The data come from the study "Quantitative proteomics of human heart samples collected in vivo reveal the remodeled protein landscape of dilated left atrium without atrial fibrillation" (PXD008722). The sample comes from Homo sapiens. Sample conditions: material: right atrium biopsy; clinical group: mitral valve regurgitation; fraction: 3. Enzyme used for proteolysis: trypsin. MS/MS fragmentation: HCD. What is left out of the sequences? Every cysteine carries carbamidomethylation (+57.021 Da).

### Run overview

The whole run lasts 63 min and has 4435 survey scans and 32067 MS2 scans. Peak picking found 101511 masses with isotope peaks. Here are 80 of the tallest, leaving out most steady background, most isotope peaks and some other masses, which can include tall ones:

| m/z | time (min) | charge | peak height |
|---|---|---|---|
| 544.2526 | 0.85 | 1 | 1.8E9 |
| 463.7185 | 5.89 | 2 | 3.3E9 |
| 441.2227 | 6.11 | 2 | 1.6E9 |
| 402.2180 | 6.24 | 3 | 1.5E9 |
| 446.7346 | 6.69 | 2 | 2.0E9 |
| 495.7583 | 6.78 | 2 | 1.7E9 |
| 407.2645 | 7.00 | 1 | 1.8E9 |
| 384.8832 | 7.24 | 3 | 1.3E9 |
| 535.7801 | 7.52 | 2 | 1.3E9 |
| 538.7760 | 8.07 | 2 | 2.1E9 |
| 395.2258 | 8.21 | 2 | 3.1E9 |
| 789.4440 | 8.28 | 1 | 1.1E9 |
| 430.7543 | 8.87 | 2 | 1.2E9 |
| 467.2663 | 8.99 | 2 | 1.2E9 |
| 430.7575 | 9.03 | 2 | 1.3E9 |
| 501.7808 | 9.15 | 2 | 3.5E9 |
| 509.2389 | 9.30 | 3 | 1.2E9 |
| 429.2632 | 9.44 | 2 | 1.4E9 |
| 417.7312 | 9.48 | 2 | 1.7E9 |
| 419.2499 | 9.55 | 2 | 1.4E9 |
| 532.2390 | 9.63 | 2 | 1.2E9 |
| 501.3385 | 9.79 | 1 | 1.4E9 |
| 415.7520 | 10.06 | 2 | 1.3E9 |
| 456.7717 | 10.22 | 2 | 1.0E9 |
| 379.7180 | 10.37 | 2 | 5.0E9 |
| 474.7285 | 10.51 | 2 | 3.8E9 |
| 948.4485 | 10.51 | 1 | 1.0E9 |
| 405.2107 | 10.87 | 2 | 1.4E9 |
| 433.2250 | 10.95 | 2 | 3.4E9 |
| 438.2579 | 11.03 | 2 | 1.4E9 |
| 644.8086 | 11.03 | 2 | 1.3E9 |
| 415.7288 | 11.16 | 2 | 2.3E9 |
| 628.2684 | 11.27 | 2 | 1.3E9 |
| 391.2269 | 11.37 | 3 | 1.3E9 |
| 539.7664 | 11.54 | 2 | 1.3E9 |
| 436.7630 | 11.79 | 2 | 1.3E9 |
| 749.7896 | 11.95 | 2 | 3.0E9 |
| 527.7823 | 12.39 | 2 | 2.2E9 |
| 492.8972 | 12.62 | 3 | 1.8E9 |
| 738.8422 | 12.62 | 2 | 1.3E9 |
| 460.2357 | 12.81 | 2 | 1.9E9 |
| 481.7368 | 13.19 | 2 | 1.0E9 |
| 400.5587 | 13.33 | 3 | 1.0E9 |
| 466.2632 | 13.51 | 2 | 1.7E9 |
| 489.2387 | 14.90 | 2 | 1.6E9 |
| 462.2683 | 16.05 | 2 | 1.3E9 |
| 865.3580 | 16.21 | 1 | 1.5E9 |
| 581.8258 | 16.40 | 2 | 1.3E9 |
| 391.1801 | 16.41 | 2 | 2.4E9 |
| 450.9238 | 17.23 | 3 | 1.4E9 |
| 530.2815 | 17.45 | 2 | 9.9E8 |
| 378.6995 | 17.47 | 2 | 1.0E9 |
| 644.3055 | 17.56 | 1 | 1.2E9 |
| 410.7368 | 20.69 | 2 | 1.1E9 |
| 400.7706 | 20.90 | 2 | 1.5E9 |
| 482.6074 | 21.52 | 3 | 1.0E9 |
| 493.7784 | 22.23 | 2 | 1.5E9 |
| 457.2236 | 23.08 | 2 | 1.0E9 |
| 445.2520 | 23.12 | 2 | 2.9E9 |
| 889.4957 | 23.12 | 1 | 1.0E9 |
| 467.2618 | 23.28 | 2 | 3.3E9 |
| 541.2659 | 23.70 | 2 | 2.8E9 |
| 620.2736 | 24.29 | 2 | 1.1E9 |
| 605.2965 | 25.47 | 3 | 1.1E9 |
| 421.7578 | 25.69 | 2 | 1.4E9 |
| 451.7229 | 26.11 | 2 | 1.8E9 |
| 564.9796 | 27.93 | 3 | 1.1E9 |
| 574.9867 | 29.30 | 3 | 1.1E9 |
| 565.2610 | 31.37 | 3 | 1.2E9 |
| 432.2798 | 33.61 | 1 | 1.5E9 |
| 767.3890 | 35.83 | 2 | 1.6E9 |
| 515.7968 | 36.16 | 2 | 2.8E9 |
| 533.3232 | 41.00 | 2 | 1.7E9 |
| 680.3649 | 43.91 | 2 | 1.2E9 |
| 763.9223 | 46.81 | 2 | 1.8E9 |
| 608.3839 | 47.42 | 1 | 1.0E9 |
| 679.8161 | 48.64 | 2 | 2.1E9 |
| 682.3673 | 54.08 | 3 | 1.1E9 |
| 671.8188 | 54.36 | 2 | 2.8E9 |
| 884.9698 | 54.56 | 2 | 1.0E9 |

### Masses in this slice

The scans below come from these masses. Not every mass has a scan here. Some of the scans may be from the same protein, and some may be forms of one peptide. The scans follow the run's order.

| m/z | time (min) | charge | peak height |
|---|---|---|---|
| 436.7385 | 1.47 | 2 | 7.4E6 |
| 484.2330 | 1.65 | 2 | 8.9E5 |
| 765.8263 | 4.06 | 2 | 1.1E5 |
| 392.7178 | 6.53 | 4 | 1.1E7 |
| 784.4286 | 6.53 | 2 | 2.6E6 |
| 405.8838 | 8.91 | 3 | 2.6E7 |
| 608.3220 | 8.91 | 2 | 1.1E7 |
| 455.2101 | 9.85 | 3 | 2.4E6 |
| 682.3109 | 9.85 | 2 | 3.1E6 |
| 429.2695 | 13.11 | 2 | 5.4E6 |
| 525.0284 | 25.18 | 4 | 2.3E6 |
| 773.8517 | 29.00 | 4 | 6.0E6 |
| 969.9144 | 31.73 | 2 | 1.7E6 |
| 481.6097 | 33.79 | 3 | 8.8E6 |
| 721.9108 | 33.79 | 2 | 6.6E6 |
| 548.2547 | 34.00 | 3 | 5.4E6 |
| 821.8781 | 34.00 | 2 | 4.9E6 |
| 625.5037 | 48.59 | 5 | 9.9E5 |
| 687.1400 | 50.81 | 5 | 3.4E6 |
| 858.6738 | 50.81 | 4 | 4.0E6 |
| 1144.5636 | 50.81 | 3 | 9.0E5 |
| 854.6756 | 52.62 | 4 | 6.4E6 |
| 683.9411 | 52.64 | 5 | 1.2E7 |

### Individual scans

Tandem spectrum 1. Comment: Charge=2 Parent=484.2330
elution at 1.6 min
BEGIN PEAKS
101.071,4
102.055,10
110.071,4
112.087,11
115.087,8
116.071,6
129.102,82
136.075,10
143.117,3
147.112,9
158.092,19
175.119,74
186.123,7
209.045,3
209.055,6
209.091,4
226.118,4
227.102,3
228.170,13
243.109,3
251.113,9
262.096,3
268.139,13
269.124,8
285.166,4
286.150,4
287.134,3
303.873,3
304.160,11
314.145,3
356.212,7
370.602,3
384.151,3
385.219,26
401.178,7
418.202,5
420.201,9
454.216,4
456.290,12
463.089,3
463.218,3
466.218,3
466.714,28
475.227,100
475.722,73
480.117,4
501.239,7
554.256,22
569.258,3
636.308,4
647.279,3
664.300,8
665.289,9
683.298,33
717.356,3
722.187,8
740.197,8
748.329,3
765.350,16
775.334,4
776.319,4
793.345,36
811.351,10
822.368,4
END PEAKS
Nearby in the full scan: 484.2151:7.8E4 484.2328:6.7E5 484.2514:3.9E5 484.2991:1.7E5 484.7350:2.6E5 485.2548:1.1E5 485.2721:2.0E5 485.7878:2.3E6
Candidate peptides:
#1 QRESYER 99%
Labelled peaks:
| m/z | ion |
|---|---|
| 101.07 | a1 |
| 102.06 | immonium E |
| 112.09 | immonium R-NH3 |
| 136.08 | immonium Y |
| 158.09 | y1-NH3 |
| 175.12 | y1 |
| 268.14 | b2-NH3 |
| 285.17 | b2 |
| 286.15 | y2-H2O |
| 287.13 | y2-NH3 |
| 304.16 | y2 |
| 420.20 | y6++ |
| 475.23 | parent-H2O++ |
| 475.72 | parent-NH3++ |
| 501.24 | b4 |
| 554.26 | y4 |
| 636.31 | a5 |
| 647.28 | b5-NH3 |
| 664.30 | b5 |
| 665.29 | y5-H2O |
| 683.30 | y5 |
| 765.35 | a6 |
| 775.33 | b6-H2O |
| 776.32 | b6-NH3 |
| 793.35 | b6 |
| 822.37 | y6-NH3 |

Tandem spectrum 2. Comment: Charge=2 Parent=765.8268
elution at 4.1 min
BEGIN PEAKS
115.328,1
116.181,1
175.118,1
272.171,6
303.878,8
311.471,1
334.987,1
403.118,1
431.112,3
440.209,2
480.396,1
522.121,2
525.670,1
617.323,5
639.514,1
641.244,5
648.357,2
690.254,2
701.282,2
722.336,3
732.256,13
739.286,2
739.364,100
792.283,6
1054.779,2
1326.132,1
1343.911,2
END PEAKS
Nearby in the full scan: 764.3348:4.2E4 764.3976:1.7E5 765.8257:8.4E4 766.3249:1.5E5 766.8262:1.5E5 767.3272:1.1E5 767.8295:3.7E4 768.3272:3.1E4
Candidate peptides: no reliable match

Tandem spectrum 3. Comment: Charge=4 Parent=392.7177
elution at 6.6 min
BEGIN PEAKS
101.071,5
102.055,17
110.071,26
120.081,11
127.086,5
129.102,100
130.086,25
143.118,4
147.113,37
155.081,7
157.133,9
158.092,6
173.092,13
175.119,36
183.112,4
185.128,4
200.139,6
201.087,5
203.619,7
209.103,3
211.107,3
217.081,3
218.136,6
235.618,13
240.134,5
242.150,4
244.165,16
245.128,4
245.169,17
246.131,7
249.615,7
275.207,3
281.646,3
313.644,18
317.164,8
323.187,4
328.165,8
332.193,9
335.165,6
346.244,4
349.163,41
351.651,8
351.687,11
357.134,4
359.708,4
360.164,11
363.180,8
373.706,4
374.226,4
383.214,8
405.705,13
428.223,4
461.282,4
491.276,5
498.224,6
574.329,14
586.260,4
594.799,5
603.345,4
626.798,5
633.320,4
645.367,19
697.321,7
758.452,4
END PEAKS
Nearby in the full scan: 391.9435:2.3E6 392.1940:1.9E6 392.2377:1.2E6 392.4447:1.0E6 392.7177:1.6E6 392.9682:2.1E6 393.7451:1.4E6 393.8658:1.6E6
Candidate peptides:
#1 RM[Oxidation]GHAGAIIAGGKGGAK 99%
Labelled peaks:
| m/z | ion |
|---|---|
| 110.07 | immonium H |
| 129.10 | y1-H2O |
| 130.09 | y1-NH3 |
| 147.11 | y1 |
| 200.14 | y2-H2O |
| 242.15 | internal GAI |
| 249.62 | b4++ |
| 313.64 | b6++ |
| 323.19 | y8++ |
| 332.19 | y4 |
| 349.16 | b7++ |
| 405.71 | b8++ |
| 498.22 | b4 |
| 574.33 | y7 |
| 633.32 | b7-CH4SO |
| 645.37 | y8 |
| 697.32 | b7 |
| 758.45 | y9 |

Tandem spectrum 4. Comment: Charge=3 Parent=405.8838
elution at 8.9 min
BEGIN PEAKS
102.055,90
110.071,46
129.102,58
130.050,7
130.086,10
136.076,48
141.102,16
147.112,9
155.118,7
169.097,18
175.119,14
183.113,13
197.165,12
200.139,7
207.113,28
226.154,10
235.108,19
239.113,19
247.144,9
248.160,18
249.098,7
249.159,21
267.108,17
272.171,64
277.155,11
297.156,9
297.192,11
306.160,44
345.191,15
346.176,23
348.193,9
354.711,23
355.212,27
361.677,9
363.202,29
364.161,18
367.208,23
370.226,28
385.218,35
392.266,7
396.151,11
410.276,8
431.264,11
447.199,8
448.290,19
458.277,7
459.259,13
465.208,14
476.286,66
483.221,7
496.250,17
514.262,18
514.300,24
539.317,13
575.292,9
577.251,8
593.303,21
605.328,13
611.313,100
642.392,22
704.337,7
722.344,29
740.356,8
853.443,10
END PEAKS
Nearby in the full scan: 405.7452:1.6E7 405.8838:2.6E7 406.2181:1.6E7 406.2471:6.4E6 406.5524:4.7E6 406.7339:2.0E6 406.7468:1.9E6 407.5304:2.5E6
Candidate peptides:
#1 KAYLEPEHTK 99%
Labelled peaks:
| m/z | ion |
|---|---|
| 102.06 | immonium E |
| 110.07 | immonium H |
| 129.10 | y1-H2O |
| 130.09 | y1-NH3 |
| 136.08 | immonium Y |
| 147.11 | y1 |
| 183.11 | b2-NH3 |
| 200.14 | b2 |
| 207.11 | internal AY-CO |
| 235.11 | internal AY |
| 239.11 | internal HT |
| 248.16 | y2 |
| 249.10 | internal EH-H2O |
| 249.16 | internal YL-CO |
| 267.11 | internal EH |
| 277.16 | internal YL |
| 297.16 | y5-H2O++ |
| 306.16 | y5++ |
| 345.19 | b3-H2O |
| 346.18 | b3-NH3 |
| 348.19 | internal AYL |
| 361.68 | y6-H2O++ |
| 363.20 | b3 |
| 364.16 | internal PEH |
| 367.21 | y3-H2O |
| 385.22 | y3 |
| 448.29 | a4 |
| 458.28 | b4-H2O |
| 459.26 | b4-NH3 |
| 465.21 | internal PEHT |
| 476.29 | b4 |
| 496.25 | y4-H2O |
| 514.26 | y4 |
| 593.30 | y5-H2O |
| 605.33 | b5 |
| 611.31 | y5 |
| 722.34 | y6-H2O |
| 740.36 | y6 |
| 853.44 | y7 |

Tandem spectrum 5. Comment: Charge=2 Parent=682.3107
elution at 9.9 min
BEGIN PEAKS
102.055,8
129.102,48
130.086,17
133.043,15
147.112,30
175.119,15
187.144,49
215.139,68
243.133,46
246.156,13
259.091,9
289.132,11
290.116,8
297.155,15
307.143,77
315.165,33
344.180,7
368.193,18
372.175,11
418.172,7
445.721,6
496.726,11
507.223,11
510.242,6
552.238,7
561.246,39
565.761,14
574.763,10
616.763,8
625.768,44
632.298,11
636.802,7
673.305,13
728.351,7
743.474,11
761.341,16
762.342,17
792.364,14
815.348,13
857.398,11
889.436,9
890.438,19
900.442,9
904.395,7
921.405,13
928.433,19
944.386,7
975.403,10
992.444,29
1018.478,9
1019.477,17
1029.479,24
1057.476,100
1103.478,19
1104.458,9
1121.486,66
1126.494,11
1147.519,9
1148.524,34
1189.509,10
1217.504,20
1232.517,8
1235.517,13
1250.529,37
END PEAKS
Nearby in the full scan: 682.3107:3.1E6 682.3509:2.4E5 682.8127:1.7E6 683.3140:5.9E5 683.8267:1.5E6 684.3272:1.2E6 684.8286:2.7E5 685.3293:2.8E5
Candidate peptides:
#1 IEEAEREAECK 99%
Labelled peaks:
| m/z | ion |
|---|---|
| 102.06 | immonium E |
| 129.10 | y1-H2O |
| 130.09 | y1-NH3 |
| 133.04 | immonium C(cam) |
| 147.11 | y1 |
| 215.14 | a2 |
| 243.13 | b2 |
| 259.09 | internal EE |
| 289.13 | y2-H2O |
| 290.12 | y2-NH3 |
| 307.14 | y2 |
| 344.18 | a3 |
| 372.18 | b3 |
| 418.17 | y3-H2O |
| 496.73 | y8++ |
| 507.22 | y4 |
| 552.24 | y9-H2O++ |
| 561.25 | y9++ |
| 616.76 | y10-H2O++ |
| 625.77 | y10++ |
| 673.31 | parent-H2O++ |
| 728.35 | b6 |
| 792.36 | y6 |
| 857.40 | b7 |
| 900.44 | a8 |
| 921.41 | y7 |
| 928.43 | b8 |
| 992.44 | y8 |
| 1029.48 | a9 |
| 1057.48 | b9 |
| 1103.48 | y9-H2O |
| 1104.46 | y9-NH3 |
| 1121.49 | y9 |
| 1189.51 | a10 |
| 1217.50 | b10 |
| 1232.52 | y10-H2O |
| 1250.53 | y10 |

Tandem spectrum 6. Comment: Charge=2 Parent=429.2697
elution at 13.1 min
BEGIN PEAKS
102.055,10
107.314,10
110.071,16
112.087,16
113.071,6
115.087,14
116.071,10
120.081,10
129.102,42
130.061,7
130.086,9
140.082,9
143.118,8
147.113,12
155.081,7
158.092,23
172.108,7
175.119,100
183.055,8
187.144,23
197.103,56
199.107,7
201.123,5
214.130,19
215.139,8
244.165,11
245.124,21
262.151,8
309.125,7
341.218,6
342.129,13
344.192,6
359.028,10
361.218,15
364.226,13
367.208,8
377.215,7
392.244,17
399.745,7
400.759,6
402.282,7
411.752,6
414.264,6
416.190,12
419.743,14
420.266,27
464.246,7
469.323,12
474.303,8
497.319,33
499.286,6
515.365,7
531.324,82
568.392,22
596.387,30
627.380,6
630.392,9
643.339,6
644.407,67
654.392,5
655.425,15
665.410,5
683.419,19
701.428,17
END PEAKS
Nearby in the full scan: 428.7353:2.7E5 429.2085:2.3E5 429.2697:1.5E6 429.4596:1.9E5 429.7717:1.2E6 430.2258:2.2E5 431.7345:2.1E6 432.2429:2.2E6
Candidate peptides:
#1 GRIGIVSR 99%
Labelled peaks:
| m/z | ion |
|---|---|
| 112.09 | immonium R-NH3 |
| 158.09 | y1-NH3 |
| 175.12 | y1 |
| 197.10 | b2-NH3 |
| 214.13 | b2 |
| 245.12 | y2-NH3 |
| 262.15 | y2 |
| 344.19 | y3-NH3 |
| 361.22 | y3 |
| 367.21 | b4-NH3 |
| 392.24 | y7-NH3++ |
| 400.76 | y7++ |
| 420.27 | parent-H2O++ |
| 469.32 | a5 |
| 474.30 | y4 |
| 497.32 | b5 |
| 531.32 | y5 |
| 568.39 | a6 |
| 596.39 | b6 |
| 627.38 | y6-NH3 |
| 644.41 | y6 |
| 655.43 | a7 |
| 665.41 | b7-H2O |
| 683.42 | b7 |

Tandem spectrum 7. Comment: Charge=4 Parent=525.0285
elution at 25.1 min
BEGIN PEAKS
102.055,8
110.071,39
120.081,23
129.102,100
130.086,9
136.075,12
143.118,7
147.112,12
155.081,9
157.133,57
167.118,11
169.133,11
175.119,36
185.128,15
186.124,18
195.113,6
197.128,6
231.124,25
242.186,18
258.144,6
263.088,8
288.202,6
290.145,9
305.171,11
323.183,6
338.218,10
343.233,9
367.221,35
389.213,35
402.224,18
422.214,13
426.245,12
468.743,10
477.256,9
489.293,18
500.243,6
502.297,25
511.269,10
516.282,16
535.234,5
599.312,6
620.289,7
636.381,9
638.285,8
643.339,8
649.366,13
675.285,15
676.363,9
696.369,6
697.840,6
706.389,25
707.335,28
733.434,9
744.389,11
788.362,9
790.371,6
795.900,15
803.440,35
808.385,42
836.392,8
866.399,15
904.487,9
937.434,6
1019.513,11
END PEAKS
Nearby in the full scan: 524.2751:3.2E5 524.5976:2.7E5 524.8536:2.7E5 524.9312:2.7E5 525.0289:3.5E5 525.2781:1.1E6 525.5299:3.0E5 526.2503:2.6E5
Candidate peptides:
#1 ALGKHPVSCKDTPGFIVN[Deamidated]R 99%
Labelled peaks:
| m/z | ion |
|---|---|
| 110.07 | immonium H |
| 120.08 | immonium F |
| 155.08 | internal PG |
| 157.13 | a2 |
| 167.12 | b2-H2O |
| 169.13 | internal PV-CO |
| 175.12 | y1 |
| 185.13 | b2 |
| 186.12 | internal GK |
| 195.11 | y3++ |
| 197.13 | internal PV |
| 290.15 | y2 |
| 323.18 | internal GKH |
| 389.21 | y3 |
| 402.22 | y7++ |
| 489.29 | b5-H2O |
| 502.30 | y4 |
| 649.37 | y5 |
| 697.84 | y12++ |
| 706.39 | y6 |
| 795.90 | y14++ |
| 803.44 | y7 |
| 904.49 | y8 |
| 1019.51 | y9 |

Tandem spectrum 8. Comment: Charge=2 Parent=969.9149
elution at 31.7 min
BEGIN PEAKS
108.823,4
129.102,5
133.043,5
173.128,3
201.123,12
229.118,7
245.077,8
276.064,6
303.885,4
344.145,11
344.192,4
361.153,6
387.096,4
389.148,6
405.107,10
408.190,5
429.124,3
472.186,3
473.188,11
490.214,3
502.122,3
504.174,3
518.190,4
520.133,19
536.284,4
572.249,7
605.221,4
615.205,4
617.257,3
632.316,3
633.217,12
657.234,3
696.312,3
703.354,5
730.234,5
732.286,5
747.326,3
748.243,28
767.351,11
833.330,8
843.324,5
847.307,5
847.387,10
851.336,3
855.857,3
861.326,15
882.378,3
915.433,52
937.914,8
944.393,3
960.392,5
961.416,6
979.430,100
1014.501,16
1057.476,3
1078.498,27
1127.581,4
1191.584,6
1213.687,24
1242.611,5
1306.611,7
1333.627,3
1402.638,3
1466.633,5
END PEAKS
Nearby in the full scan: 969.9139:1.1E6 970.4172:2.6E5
Candidate peptides:
#1 DIDECDIVPDACKGGM[Oxidation]K 99%
Labelled peaks:
| m/z | ion |
|---|---|
| 129.10 | y1-H2O |
| 133.04 | immonium C(cam) |
| 201.12 | a2 |
| 229.12 | b2 |
| 245.08 | internal DE |
| 276.06 | internal CD |
| 344.15 | b3 |
| 344.19 | y4-CH4SO |
| 387.10 | internal DEC-H2O |
| 389.15 | internal CDI |
| 405.11 | internal DEC |
| 408.19 | y4 |
| 473.19 | b4 |
| 490.21 | y9++ |
| 518.19 | internal IDEC |
| 520.13 | internal DECD |
| 536.28 | y5 |
| 572.25 | internal PDACK |
| 605.22 | a5 |
| 615.21 | b5-H2O |
| 632.32 | y6-CH4SO |
| 633.22 | b5 |
| 696.31 | y6 |
| 703.35 | y7-CH4SO |
| 730.23 | b6-H2O |
| 748.24 | b6 |
| 767.35 | y7 |
| 833.33 | a7 |
| 843.32 | b7-H2O |
| 855.86 | y15++ |
| 861.33 | b7 |
| 882.38 | y8 |
| 915.43 | y9-CH4SO |
| 937.91 | parent-CH4SO++ |
| 960.39 | b8 |
| 979.43 | y9 |
| 1014.50 | y10-CH4SO |
| 1078.50 | y10 |
| 1127.58 | y11-CH4SO |
| 1191.58 | y11 |
| 1242.61 | y12-CH4SO |
| 1306.61 | y12 |
| 1402.64 | y13-CH4SO |
| 1466.63 | y13 |

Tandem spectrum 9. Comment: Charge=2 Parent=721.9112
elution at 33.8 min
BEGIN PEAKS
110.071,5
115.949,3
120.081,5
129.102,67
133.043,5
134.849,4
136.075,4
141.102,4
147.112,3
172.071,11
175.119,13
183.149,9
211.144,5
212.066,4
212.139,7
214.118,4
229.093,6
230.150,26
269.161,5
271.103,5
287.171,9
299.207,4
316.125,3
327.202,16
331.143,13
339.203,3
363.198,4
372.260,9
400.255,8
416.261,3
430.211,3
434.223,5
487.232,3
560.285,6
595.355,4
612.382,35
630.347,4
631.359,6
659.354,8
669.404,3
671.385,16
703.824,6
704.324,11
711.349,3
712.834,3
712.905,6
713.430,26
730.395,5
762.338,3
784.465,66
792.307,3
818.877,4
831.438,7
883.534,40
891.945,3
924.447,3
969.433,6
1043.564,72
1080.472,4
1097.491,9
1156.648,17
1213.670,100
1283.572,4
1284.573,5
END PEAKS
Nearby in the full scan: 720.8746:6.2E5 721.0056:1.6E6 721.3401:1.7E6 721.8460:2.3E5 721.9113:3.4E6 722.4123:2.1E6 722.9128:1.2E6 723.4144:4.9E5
Candidate peptides:
#1 TKGLCVATPVQLR 99%
Labelled peaks:
| m/z | ion |
|---|---|
| 133.04 | immonium C(cam) |
| 175.12 | y1 |
| 212.14 | b2-H2O |
| 230.15 | b2 |
| 269.16 | b3-H2O |
| 287.17 | b3 |
| 299.21 | internal KGL |
| 331.14 | internal GLC |
| 372.26 | a4 |
| 400.26 | b4 |
| 416.26 | y3 |
| 430.21 | internal GLCV |
| 560.29 | b5 |
| 595.36 | y5-NH3 |
| 612.38 | y5 |
| 631.36 | a6 |
| 659.35 | b6 |
| 671.39 | y12++ |
| 712.91 | parent-H2O++ |
| 713.43 | y6 |
| 730.40 | b7 |
| 784.47 | y7 |
| 831.44 | b8 |
| 883.53 | y8 |
| 1043.56 | y9 |
| 1156.65 | y10 |
| 1213.67 | y11 |

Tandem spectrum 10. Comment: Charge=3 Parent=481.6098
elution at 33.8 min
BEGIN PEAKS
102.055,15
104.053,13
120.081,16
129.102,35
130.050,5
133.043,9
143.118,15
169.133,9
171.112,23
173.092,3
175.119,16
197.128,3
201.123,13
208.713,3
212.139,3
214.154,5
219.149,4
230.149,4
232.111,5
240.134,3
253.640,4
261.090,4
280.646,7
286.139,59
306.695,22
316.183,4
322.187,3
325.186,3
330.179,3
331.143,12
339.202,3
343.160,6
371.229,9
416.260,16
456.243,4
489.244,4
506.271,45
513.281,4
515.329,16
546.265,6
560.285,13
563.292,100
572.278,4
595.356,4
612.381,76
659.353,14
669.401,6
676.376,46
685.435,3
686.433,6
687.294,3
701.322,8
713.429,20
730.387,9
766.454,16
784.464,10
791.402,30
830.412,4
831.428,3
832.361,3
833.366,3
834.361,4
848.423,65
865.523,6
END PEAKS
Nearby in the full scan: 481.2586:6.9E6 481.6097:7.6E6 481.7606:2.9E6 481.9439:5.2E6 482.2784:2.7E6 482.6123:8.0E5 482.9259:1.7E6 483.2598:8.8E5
The same neutral mass as scan 9, in a different charge state and at about the same time. Shared peaks include scan 9's b5, b6, b7, y1, y3, y5, y6 and y7.
Candidate peptides:
#1 TKGLCVATPVQLR 99%
Labelled peaks:
| m/z | ion |
|---|---|
| 133.04 | immonium C(cam) |
| 175.12 | y1 |
| 212.14 | b2-H2O |
| 230.15 | b2 |
| 280.65 | b5++ |
| 306.70 | y5++ |
| 325.19 | internal PVQ |
| 330.18 | b6++ |
| 331.14 | internal GLC |
| 416.26 | y3 |
| 513.28 | y9-H2O++ |
| 515.33 | y4 |
| 560.29 | b5 |
| 595.36 | y5-NH3 |
| 612.38 | y5 |
| 659.35 | b6 |
| 713.43 | y6 |
| 730.39 | b7 |
| 766.45 | y7-H2O |
| 784.46 | y7 |
| 865.52 | y8-H2O |
Probable co-eluting peptide: LGDLGPSFR (2+, m/z 481.26): b2 171.11, b3 286.14, y2 322.19, b5 456.24, y4 506.27, y5 563.29, y6 676.38, y7 791.40, y8 848.42

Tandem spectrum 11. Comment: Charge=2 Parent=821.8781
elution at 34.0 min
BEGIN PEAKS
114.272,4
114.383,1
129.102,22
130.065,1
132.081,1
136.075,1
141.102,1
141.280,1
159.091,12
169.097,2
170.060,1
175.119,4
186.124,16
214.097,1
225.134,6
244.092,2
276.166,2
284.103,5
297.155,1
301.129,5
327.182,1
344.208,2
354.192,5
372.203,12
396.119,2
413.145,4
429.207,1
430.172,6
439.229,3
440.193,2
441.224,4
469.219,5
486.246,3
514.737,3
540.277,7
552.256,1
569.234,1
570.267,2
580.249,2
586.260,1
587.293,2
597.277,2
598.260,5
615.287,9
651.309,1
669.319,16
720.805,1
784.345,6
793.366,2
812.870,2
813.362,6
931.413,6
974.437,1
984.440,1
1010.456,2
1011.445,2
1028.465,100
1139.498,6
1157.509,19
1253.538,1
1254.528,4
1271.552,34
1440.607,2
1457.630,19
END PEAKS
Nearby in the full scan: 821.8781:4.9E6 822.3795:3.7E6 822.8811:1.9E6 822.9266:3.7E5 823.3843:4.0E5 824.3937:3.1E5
Candidate peptides:
#1 GKWNEPFDETYTR 99%
Labelled peaks:
| m/z | ion |
|---|---|
| 136.08 | immonium Y |
| 159.09 | immonium W |
| 169.10 | b2-NH3 |
| 175.12 | y1 |
| 186.12 | b2 |
| 244.09 | internal NE |
| 276.17 | y2 |
| 301.13 | internal WN |
| 344.21 | a3 |
| 354.19 | b3-H2O |
| 372.20 | b3 |
| 430.17 | internal WNE |
| 439.23 | y3 |
| 469.22 | b4-NH3 |
| 486.25 | b4 |
| 514.74 | y8++ |
| 540.28 | y4 |
| 587.29 | a5 |
| 597.28 | b5-H2O |
| 598.26 | b5-NH3 |
| 615.29 | b5 |
| 651.31 | y5-H2O |
| 669.32 | y5 |
| 720.81 | y11-NH3++ |
| 784.35 | y6 |
| 793.37 | y12++ |
| 812.87 | parent-H2O++ |
| 813.36 | parent-NH3++ |
| 931.41 | y7 |
| 974.44 | b8 |
| 1010.46 | y8-H2O |
| 1011.45 | y8-NH3 |
| 1028.47 | y8 |
| 1139.50 | y9-H2O |
| 1157.51 | y9 |
| 1253.54 | y10-H2O |
| 1254.53 | y10-NH3 |
| 1271.55 | y10 |
| 1440.61 | y11-NH3 |
| 1457.63 | y11 |

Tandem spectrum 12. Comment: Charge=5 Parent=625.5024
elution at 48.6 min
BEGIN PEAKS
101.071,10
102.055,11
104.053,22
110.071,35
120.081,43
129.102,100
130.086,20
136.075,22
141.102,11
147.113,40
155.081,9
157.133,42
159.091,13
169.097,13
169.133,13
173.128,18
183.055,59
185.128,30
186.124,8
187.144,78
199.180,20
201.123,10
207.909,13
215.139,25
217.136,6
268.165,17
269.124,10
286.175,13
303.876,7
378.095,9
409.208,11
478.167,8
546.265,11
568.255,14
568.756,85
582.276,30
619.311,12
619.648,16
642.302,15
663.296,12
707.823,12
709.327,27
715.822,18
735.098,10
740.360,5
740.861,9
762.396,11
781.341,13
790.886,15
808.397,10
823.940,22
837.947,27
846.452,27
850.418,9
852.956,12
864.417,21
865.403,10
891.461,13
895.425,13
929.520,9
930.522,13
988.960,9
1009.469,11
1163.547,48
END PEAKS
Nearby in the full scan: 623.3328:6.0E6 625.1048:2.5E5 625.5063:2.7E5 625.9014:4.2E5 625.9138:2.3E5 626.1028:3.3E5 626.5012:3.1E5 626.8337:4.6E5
Candidate peptides:
#1 LATLMSTEEGRPHFELM[Oxidation]PGNSVYHFDK picked at isotope +1 75%
#2 LATLM[Oxidation]STEEGRPHFELMPGNSVYHFDK picked at isotope +1 15%
Labelled peaks, assuming the first:
| m/z | ion |
|---|---|
| 102.06 | immonium E |
| 104.05 | immonium M |
| 110.07 | immonium H |
| 120.08 | immonium F |
| 129.10 | y1-H2O |
| 130.09 | y1-NH3 |
| 136.08 | immonium Y |
| 147.11 | y1 |
| 157.13 | a2 |
| 185.13 | b2 |
| 268.17 | b3-H2O |
| 269.12 | internal PGN |
| 286.18 | b3 |
| 409.21 | y3 |
| 546.27 | y4 |
| 582.28 | y10++ |
| 709.33 | y5 |
| 808.40 | y6 |
| 895.43 | y7 |
| 1009.47 | y8 |
| 1163.55 | y10 |

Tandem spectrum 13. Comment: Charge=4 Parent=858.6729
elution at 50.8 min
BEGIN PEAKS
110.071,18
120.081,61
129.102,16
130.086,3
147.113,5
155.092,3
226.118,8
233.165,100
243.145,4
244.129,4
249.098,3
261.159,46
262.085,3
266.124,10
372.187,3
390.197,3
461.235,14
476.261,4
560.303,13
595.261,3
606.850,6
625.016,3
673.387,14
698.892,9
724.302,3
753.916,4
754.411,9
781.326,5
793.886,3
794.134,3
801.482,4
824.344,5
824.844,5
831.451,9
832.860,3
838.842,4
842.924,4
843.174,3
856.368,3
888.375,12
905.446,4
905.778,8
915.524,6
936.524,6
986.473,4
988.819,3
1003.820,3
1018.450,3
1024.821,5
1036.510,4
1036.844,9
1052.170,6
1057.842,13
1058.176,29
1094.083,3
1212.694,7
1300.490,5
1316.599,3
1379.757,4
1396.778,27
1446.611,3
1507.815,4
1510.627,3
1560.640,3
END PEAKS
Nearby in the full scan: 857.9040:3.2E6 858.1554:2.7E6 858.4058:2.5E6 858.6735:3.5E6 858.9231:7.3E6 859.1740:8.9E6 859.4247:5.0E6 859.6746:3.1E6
Candidate peptides:
#1 FIVDGWHEM[Oxidation]DAENPLHQPSPSLNKLVAENK 98%
Labelled peaks:
| m/z | ion |
|---|---|
| 110.07 | immonium H |
| 120.08 | immonium F |
| 129.10 | y1-H2O |
| 130.09 | y1-NH3 |
| 147.11 | y1 |
| 226.12 | internal QP |
| 233.17 | a2 |
| 243.15 | y2-H2O |
| 244.13 | y2-NH3 |
| 261.16 | b2 |
| 266.12 | internal HQ |
| 372.19 | y3-H2O |
| 390.20 | y3 |
| 461.24 | y4 |
| 476.26 | internal PLHQ |
| 560.30 | y5 |
| 606.85 | y11++ |
| 673.39 | y6 |
| 698.89 | y13++ |
| 753.92 | y14-H2O++ |
| 754.41 | y14-NH3++ |
| 801.48 | y7 |
| 831.45 | y15++ |
| 905.45 | y24+++ |
| 905.78 | y24+++ isotope |
| 915.52 | y8 |
| 936.52 | y17++ |
| 986.47 | y26+++ |
| 1018.45 | b17++ |
| 1024.82 | y27+++ |
| 1057.84 | b28+++ |
| 1058.18 | b28+++ isotope |
| 1212.69 | y11 |
| 1379.76 | y13-NH3 |
| 1396.78 | y13 |
| 1507.82 | y14-NH3 |
| 1560.64 | b13 |

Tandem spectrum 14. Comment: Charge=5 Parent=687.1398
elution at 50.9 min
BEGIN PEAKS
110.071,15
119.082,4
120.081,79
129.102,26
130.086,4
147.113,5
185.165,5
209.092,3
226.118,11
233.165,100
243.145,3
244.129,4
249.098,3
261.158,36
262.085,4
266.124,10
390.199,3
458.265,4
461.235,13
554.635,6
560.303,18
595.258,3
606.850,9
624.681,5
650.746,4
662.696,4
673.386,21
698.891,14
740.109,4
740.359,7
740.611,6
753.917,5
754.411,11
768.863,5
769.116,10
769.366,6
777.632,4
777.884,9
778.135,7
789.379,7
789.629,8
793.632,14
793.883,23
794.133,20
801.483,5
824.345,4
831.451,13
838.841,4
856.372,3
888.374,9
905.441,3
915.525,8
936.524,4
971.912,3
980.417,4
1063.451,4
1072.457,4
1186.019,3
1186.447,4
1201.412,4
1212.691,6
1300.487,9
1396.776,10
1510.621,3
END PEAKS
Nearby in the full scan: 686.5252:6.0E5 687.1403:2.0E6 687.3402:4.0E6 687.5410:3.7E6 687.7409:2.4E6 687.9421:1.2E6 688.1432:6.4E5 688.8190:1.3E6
Same neutral mass as scan 13, in a different charge state and at about the same time. Shared peaks include that scan's y8, y11, y11++, y13, y13++, y15++, y17++ and y24+++.
Candidate peptides:
#1 FIVDGWHEM[Oxidation]DAENPLHQPSPSLNKLVAENK 90%
Labelled peaks:
| m/z | ion |
|---|---|
| 110.07 | immonium H |
| 120.08 | immonium F |
| 129.10 | y1-H2O |
| 130.09 | y1-NH3 |
| 147.11 | y1 |
| 226.12 | internal QP |
| 233.17 | a2 |
| 243.15 | y2-H2O |
| 244.13 | y2-NH3 |
| 261.16 | b2 |
| 266.12 | internal HQ |
| 390.20 | y3 |
| 458.27 | y8++ |
| 461.24 | y4 |
| 554.64 | y15+++ |
| 560.30 | y5 |
| 606.85 | y11++ |
| 624.68 | y17+++ |
| 662.70 | y18+++ |
| 673.39 | y6 |
| 698.89 | y13++ |
| 753.92 | y14-H2O++ |
| 754.41 | y14-NH3++ |
| 801.48 | y7 |
| 831.45 | y15++ |
| 905.44 | y24+++ |
| 915.53 | y8 |
| 936.52 | y17++ |
| 1212.69 | y11 |
| 1396.78 | y13 |

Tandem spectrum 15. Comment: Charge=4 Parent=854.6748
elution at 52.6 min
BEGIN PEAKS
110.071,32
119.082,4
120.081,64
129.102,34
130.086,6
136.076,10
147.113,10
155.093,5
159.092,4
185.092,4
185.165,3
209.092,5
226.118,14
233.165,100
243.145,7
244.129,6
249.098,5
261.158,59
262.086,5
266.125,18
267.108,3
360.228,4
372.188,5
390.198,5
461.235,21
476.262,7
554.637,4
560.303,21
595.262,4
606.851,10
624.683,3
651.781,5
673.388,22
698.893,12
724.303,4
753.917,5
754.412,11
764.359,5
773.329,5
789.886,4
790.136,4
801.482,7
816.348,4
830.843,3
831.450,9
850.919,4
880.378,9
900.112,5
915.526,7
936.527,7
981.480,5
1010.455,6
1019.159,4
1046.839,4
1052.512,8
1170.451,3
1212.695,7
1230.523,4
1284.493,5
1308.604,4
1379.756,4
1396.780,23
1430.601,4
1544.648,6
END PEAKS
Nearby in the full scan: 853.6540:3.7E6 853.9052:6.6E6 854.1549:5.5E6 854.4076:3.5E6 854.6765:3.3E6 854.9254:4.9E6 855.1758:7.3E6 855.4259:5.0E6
Against scan 13, the neutral mass is about 15.99 Da lighter. Shared peaks include scan 13's y7, y8, y11, y11++, y13, y13++, y15++ and y17++. Shifted by that mass, divided by the ion's charge: that scan's b13 to 1544.65, b17++ to 1010.46, b28+++ to 1052.51, y24+++ to 900.11.
Candidate peptides:
#1 FIVDGWHEMDAENPLHQPSPSLNKLVAENK 99%
Labelled peaks:
| m/z | ion |
|---|---|
| 110.07 | immonium H |
| 120.08 | immonium F |
| 129.10 | y1-H2O |
| 130.09 | y1-NH3 |
| 147.11 | y1 |
| 159.09 | immonium W |
| 185.09 | internal PS |
| 226.12 | internal QP |
| 233.17 | a2 |
| 243.15 | y2-H2O |
| 244.13 | y2-NH3 |
| 249.10 | internal HE-H2O |
| 261.16 | b2 |
| 266.13 | internal HQ |
| 267.11 | internal HE |
| 360.23 | b3 |
| 372.19 | y3-H2O |
| 390.20 | y3 |
| 461.24 | y4 |
| 476.26 | internal PLHQ |
| 554.64 | y15+++ |
| 560.30 | y5 |
| 606.85 | y11++ |
| 624.68 | y17+++ |
| 673.39 | y6 |
| 698.89 | y13++ |
| 753.92 | y14-H2O++ |
| 754.41 | y14-NH3++ |
| 801.48 | y7 |
| 831.45 | y15++ |
| 900.11 | y24+++ |
| 915.53 | y8 |
| 936.53 | y17++ |
| 1010.46 | b17++ |
| 1052.51 | b28+++ |
| 1212.70 | y11 |
| 1230.52 | b10 |
| 1379.76 | y13-NH3 |
| 1396.78 | y13 |
| 1430.60 | b12 |
| 1544.65 | b13 |

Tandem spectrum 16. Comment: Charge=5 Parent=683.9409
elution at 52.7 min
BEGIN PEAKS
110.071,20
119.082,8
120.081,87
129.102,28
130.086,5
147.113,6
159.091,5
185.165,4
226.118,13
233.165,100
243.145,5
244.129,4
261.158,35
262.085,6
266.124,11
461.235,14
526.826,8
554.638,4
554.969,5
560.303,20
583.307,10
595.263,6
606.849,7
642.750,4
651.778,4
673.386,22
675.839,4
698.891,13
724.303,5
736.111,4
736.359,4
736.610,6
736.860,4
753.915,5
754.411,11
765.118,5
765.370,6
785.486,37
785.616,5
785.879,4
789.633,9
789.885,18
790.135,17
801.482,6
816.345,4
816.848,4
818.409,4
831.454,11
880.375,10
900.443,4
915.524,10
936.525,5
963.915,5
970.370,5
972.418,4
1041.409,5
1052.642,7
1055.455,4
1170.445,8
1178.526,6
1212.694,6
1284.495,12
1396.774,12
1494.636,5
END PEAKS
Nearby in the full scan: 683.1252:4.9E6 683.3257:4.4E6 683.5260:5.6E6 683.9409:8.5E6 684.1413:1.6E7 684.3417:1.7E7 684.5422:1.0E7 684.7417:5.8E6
Same neutral mass as scan 15, at another charge and at about the same time. The peaks in common include that scan's y8, y11, y11++, y13, y13++, y15++, y15+++ and y17++.
Candidate peptides:
#1 FIVDGWHEMDAENPLHQPSPSLNKLVAENK 90%
Labelled peaks:
| m/z | ion |
|---|---|
| 110.07 | immonium H |
| 120.08 | immonium F |
| 129.10 | y1-H2O |
| 130.09 | y1-NH3 |
| 147.11 | y1 |
| 159.09 | immonium W |
| 226.12 | internal QP |
| 233.17 | a2 |
| 243.15 | y2-H2O |
| 244.13 | y2-NH3 |
| 261.16 | b2 |
| 266.12 | internal HQ |
| 461.24 | y4 |
| 554.64 | y15+++ |
| 554.97 | y15+++ isotope |
| 560.30 | y5 |
| 606.85 | y11++ |
| 673.39 | y6 |
| 698.89 | y13++ |
| 753.92 | y14-H2O++ |
| 754.41 | y14-NH3++ |
| 801.48 | y7 |
| 831.45 | y15++ |
| 915.52 | y8 |
| 936.53 | y17++ |
| 1212.69 | y11 |
| 1396.77 | y13 |

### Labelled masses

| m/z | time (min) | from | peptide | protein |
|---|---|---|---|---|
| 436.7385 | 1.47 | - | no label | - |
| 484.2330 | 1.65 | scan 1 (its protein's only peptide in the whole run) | QRESYER | MRPS21 (rests on one peptide) |
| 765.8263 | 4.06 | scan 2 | no label | - |
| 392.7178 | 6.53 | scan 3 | RM[Oxidation]GHAGAIIAGGKGGAK | SUCLG1 |
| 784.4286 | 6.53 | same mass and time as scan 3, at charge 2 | RM[Oxidation]GHAGAIIAGGKGGAK | SUCLG1 |
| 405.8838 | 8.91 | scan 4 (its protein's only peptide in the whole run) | KAYLEPEHTK | MOB2 (rests on one peptide) |
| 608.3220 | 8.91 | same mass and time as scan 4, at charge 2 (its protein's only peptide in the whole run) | KAYLEPEHTK | MOB2 (rests on one peptide) |
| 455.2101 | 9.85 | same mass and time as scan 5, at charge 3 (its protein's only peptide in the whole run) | IEEAEREAECK | UBAP1 (rests on one peptide) |
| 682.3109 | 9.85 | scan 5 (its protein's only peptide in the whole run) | IEEAEREAECK | UBAP1 (rests on one peptide) |
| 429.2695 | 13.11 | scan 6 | GRIGIVSR | SUCLG1 |
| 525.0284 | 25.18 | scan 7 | ALGKHPVSCKDTPGFIVN[Deamidated]R | HADH |
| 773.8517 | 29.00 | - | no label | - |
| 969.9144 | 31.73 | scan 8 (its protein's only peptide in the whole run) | DIDECDIVPDACKGGM[Oxidation]K | EFEMP1 (rests on one peptide) |
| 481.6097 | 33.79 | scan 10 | TKGLCVATPVQLR | C4A (or a close relative) |
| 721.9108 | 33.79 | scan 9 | TKGLCVATPVQLR | C4A (or a close relative) |
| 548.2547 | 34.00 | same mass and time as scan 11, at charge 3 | GKWNEPFDETYTR | SERPINB9 |
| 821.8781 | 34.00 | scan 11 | GKWNEPFDETYTR | SERPINB9 |
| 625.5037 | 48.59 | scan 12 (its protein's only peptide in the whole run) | LATLMSTEEGRPHFELM[Oxidation]PGNSVYHFDK picked at isotope +1 (site uncertain) | SETD7 (rests on one peptide) |
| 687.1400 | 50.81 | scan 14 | FIVDGWHEM[Oxidation]DAENPLHQPSPSLNKLVAENK | HADH |
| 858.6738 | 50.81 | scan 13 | FIVDGWHEM[Oxidation]DAENPLHQPSPSLNKLVAENK | HADH |
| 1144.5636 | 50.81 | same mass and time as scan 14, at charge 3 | FIVDGWHEM[Oxidation]DAENPLHQPSPSLNKLVAENK | HADH |
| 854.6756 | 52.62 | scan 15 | FIVDGWHEMDAENPLHQPSPSLNKLVAENK | HADH |
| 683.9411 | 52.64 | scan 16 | FIVDGWHEMDAENPLHQPSPSLNKLVAENK | HADH |

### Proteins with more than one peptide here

- Scans 3 and 6: 2 peptides of Succinate--CoA ligase [ADP/GDP-forming] subunit alpha, mitochondrial (SUCLG1, P53597). These scans cover residues 194-201 and 296-312 of its 346 residues.
- Scans 7, 13, 14, 15 and 16: 2 peptides of Hydroxyacyl-coenzyme A dehydrogenase, mitochondrial (HADH, Q16836). These scans cover residues 203-221 and 272-301 of its 314 residues.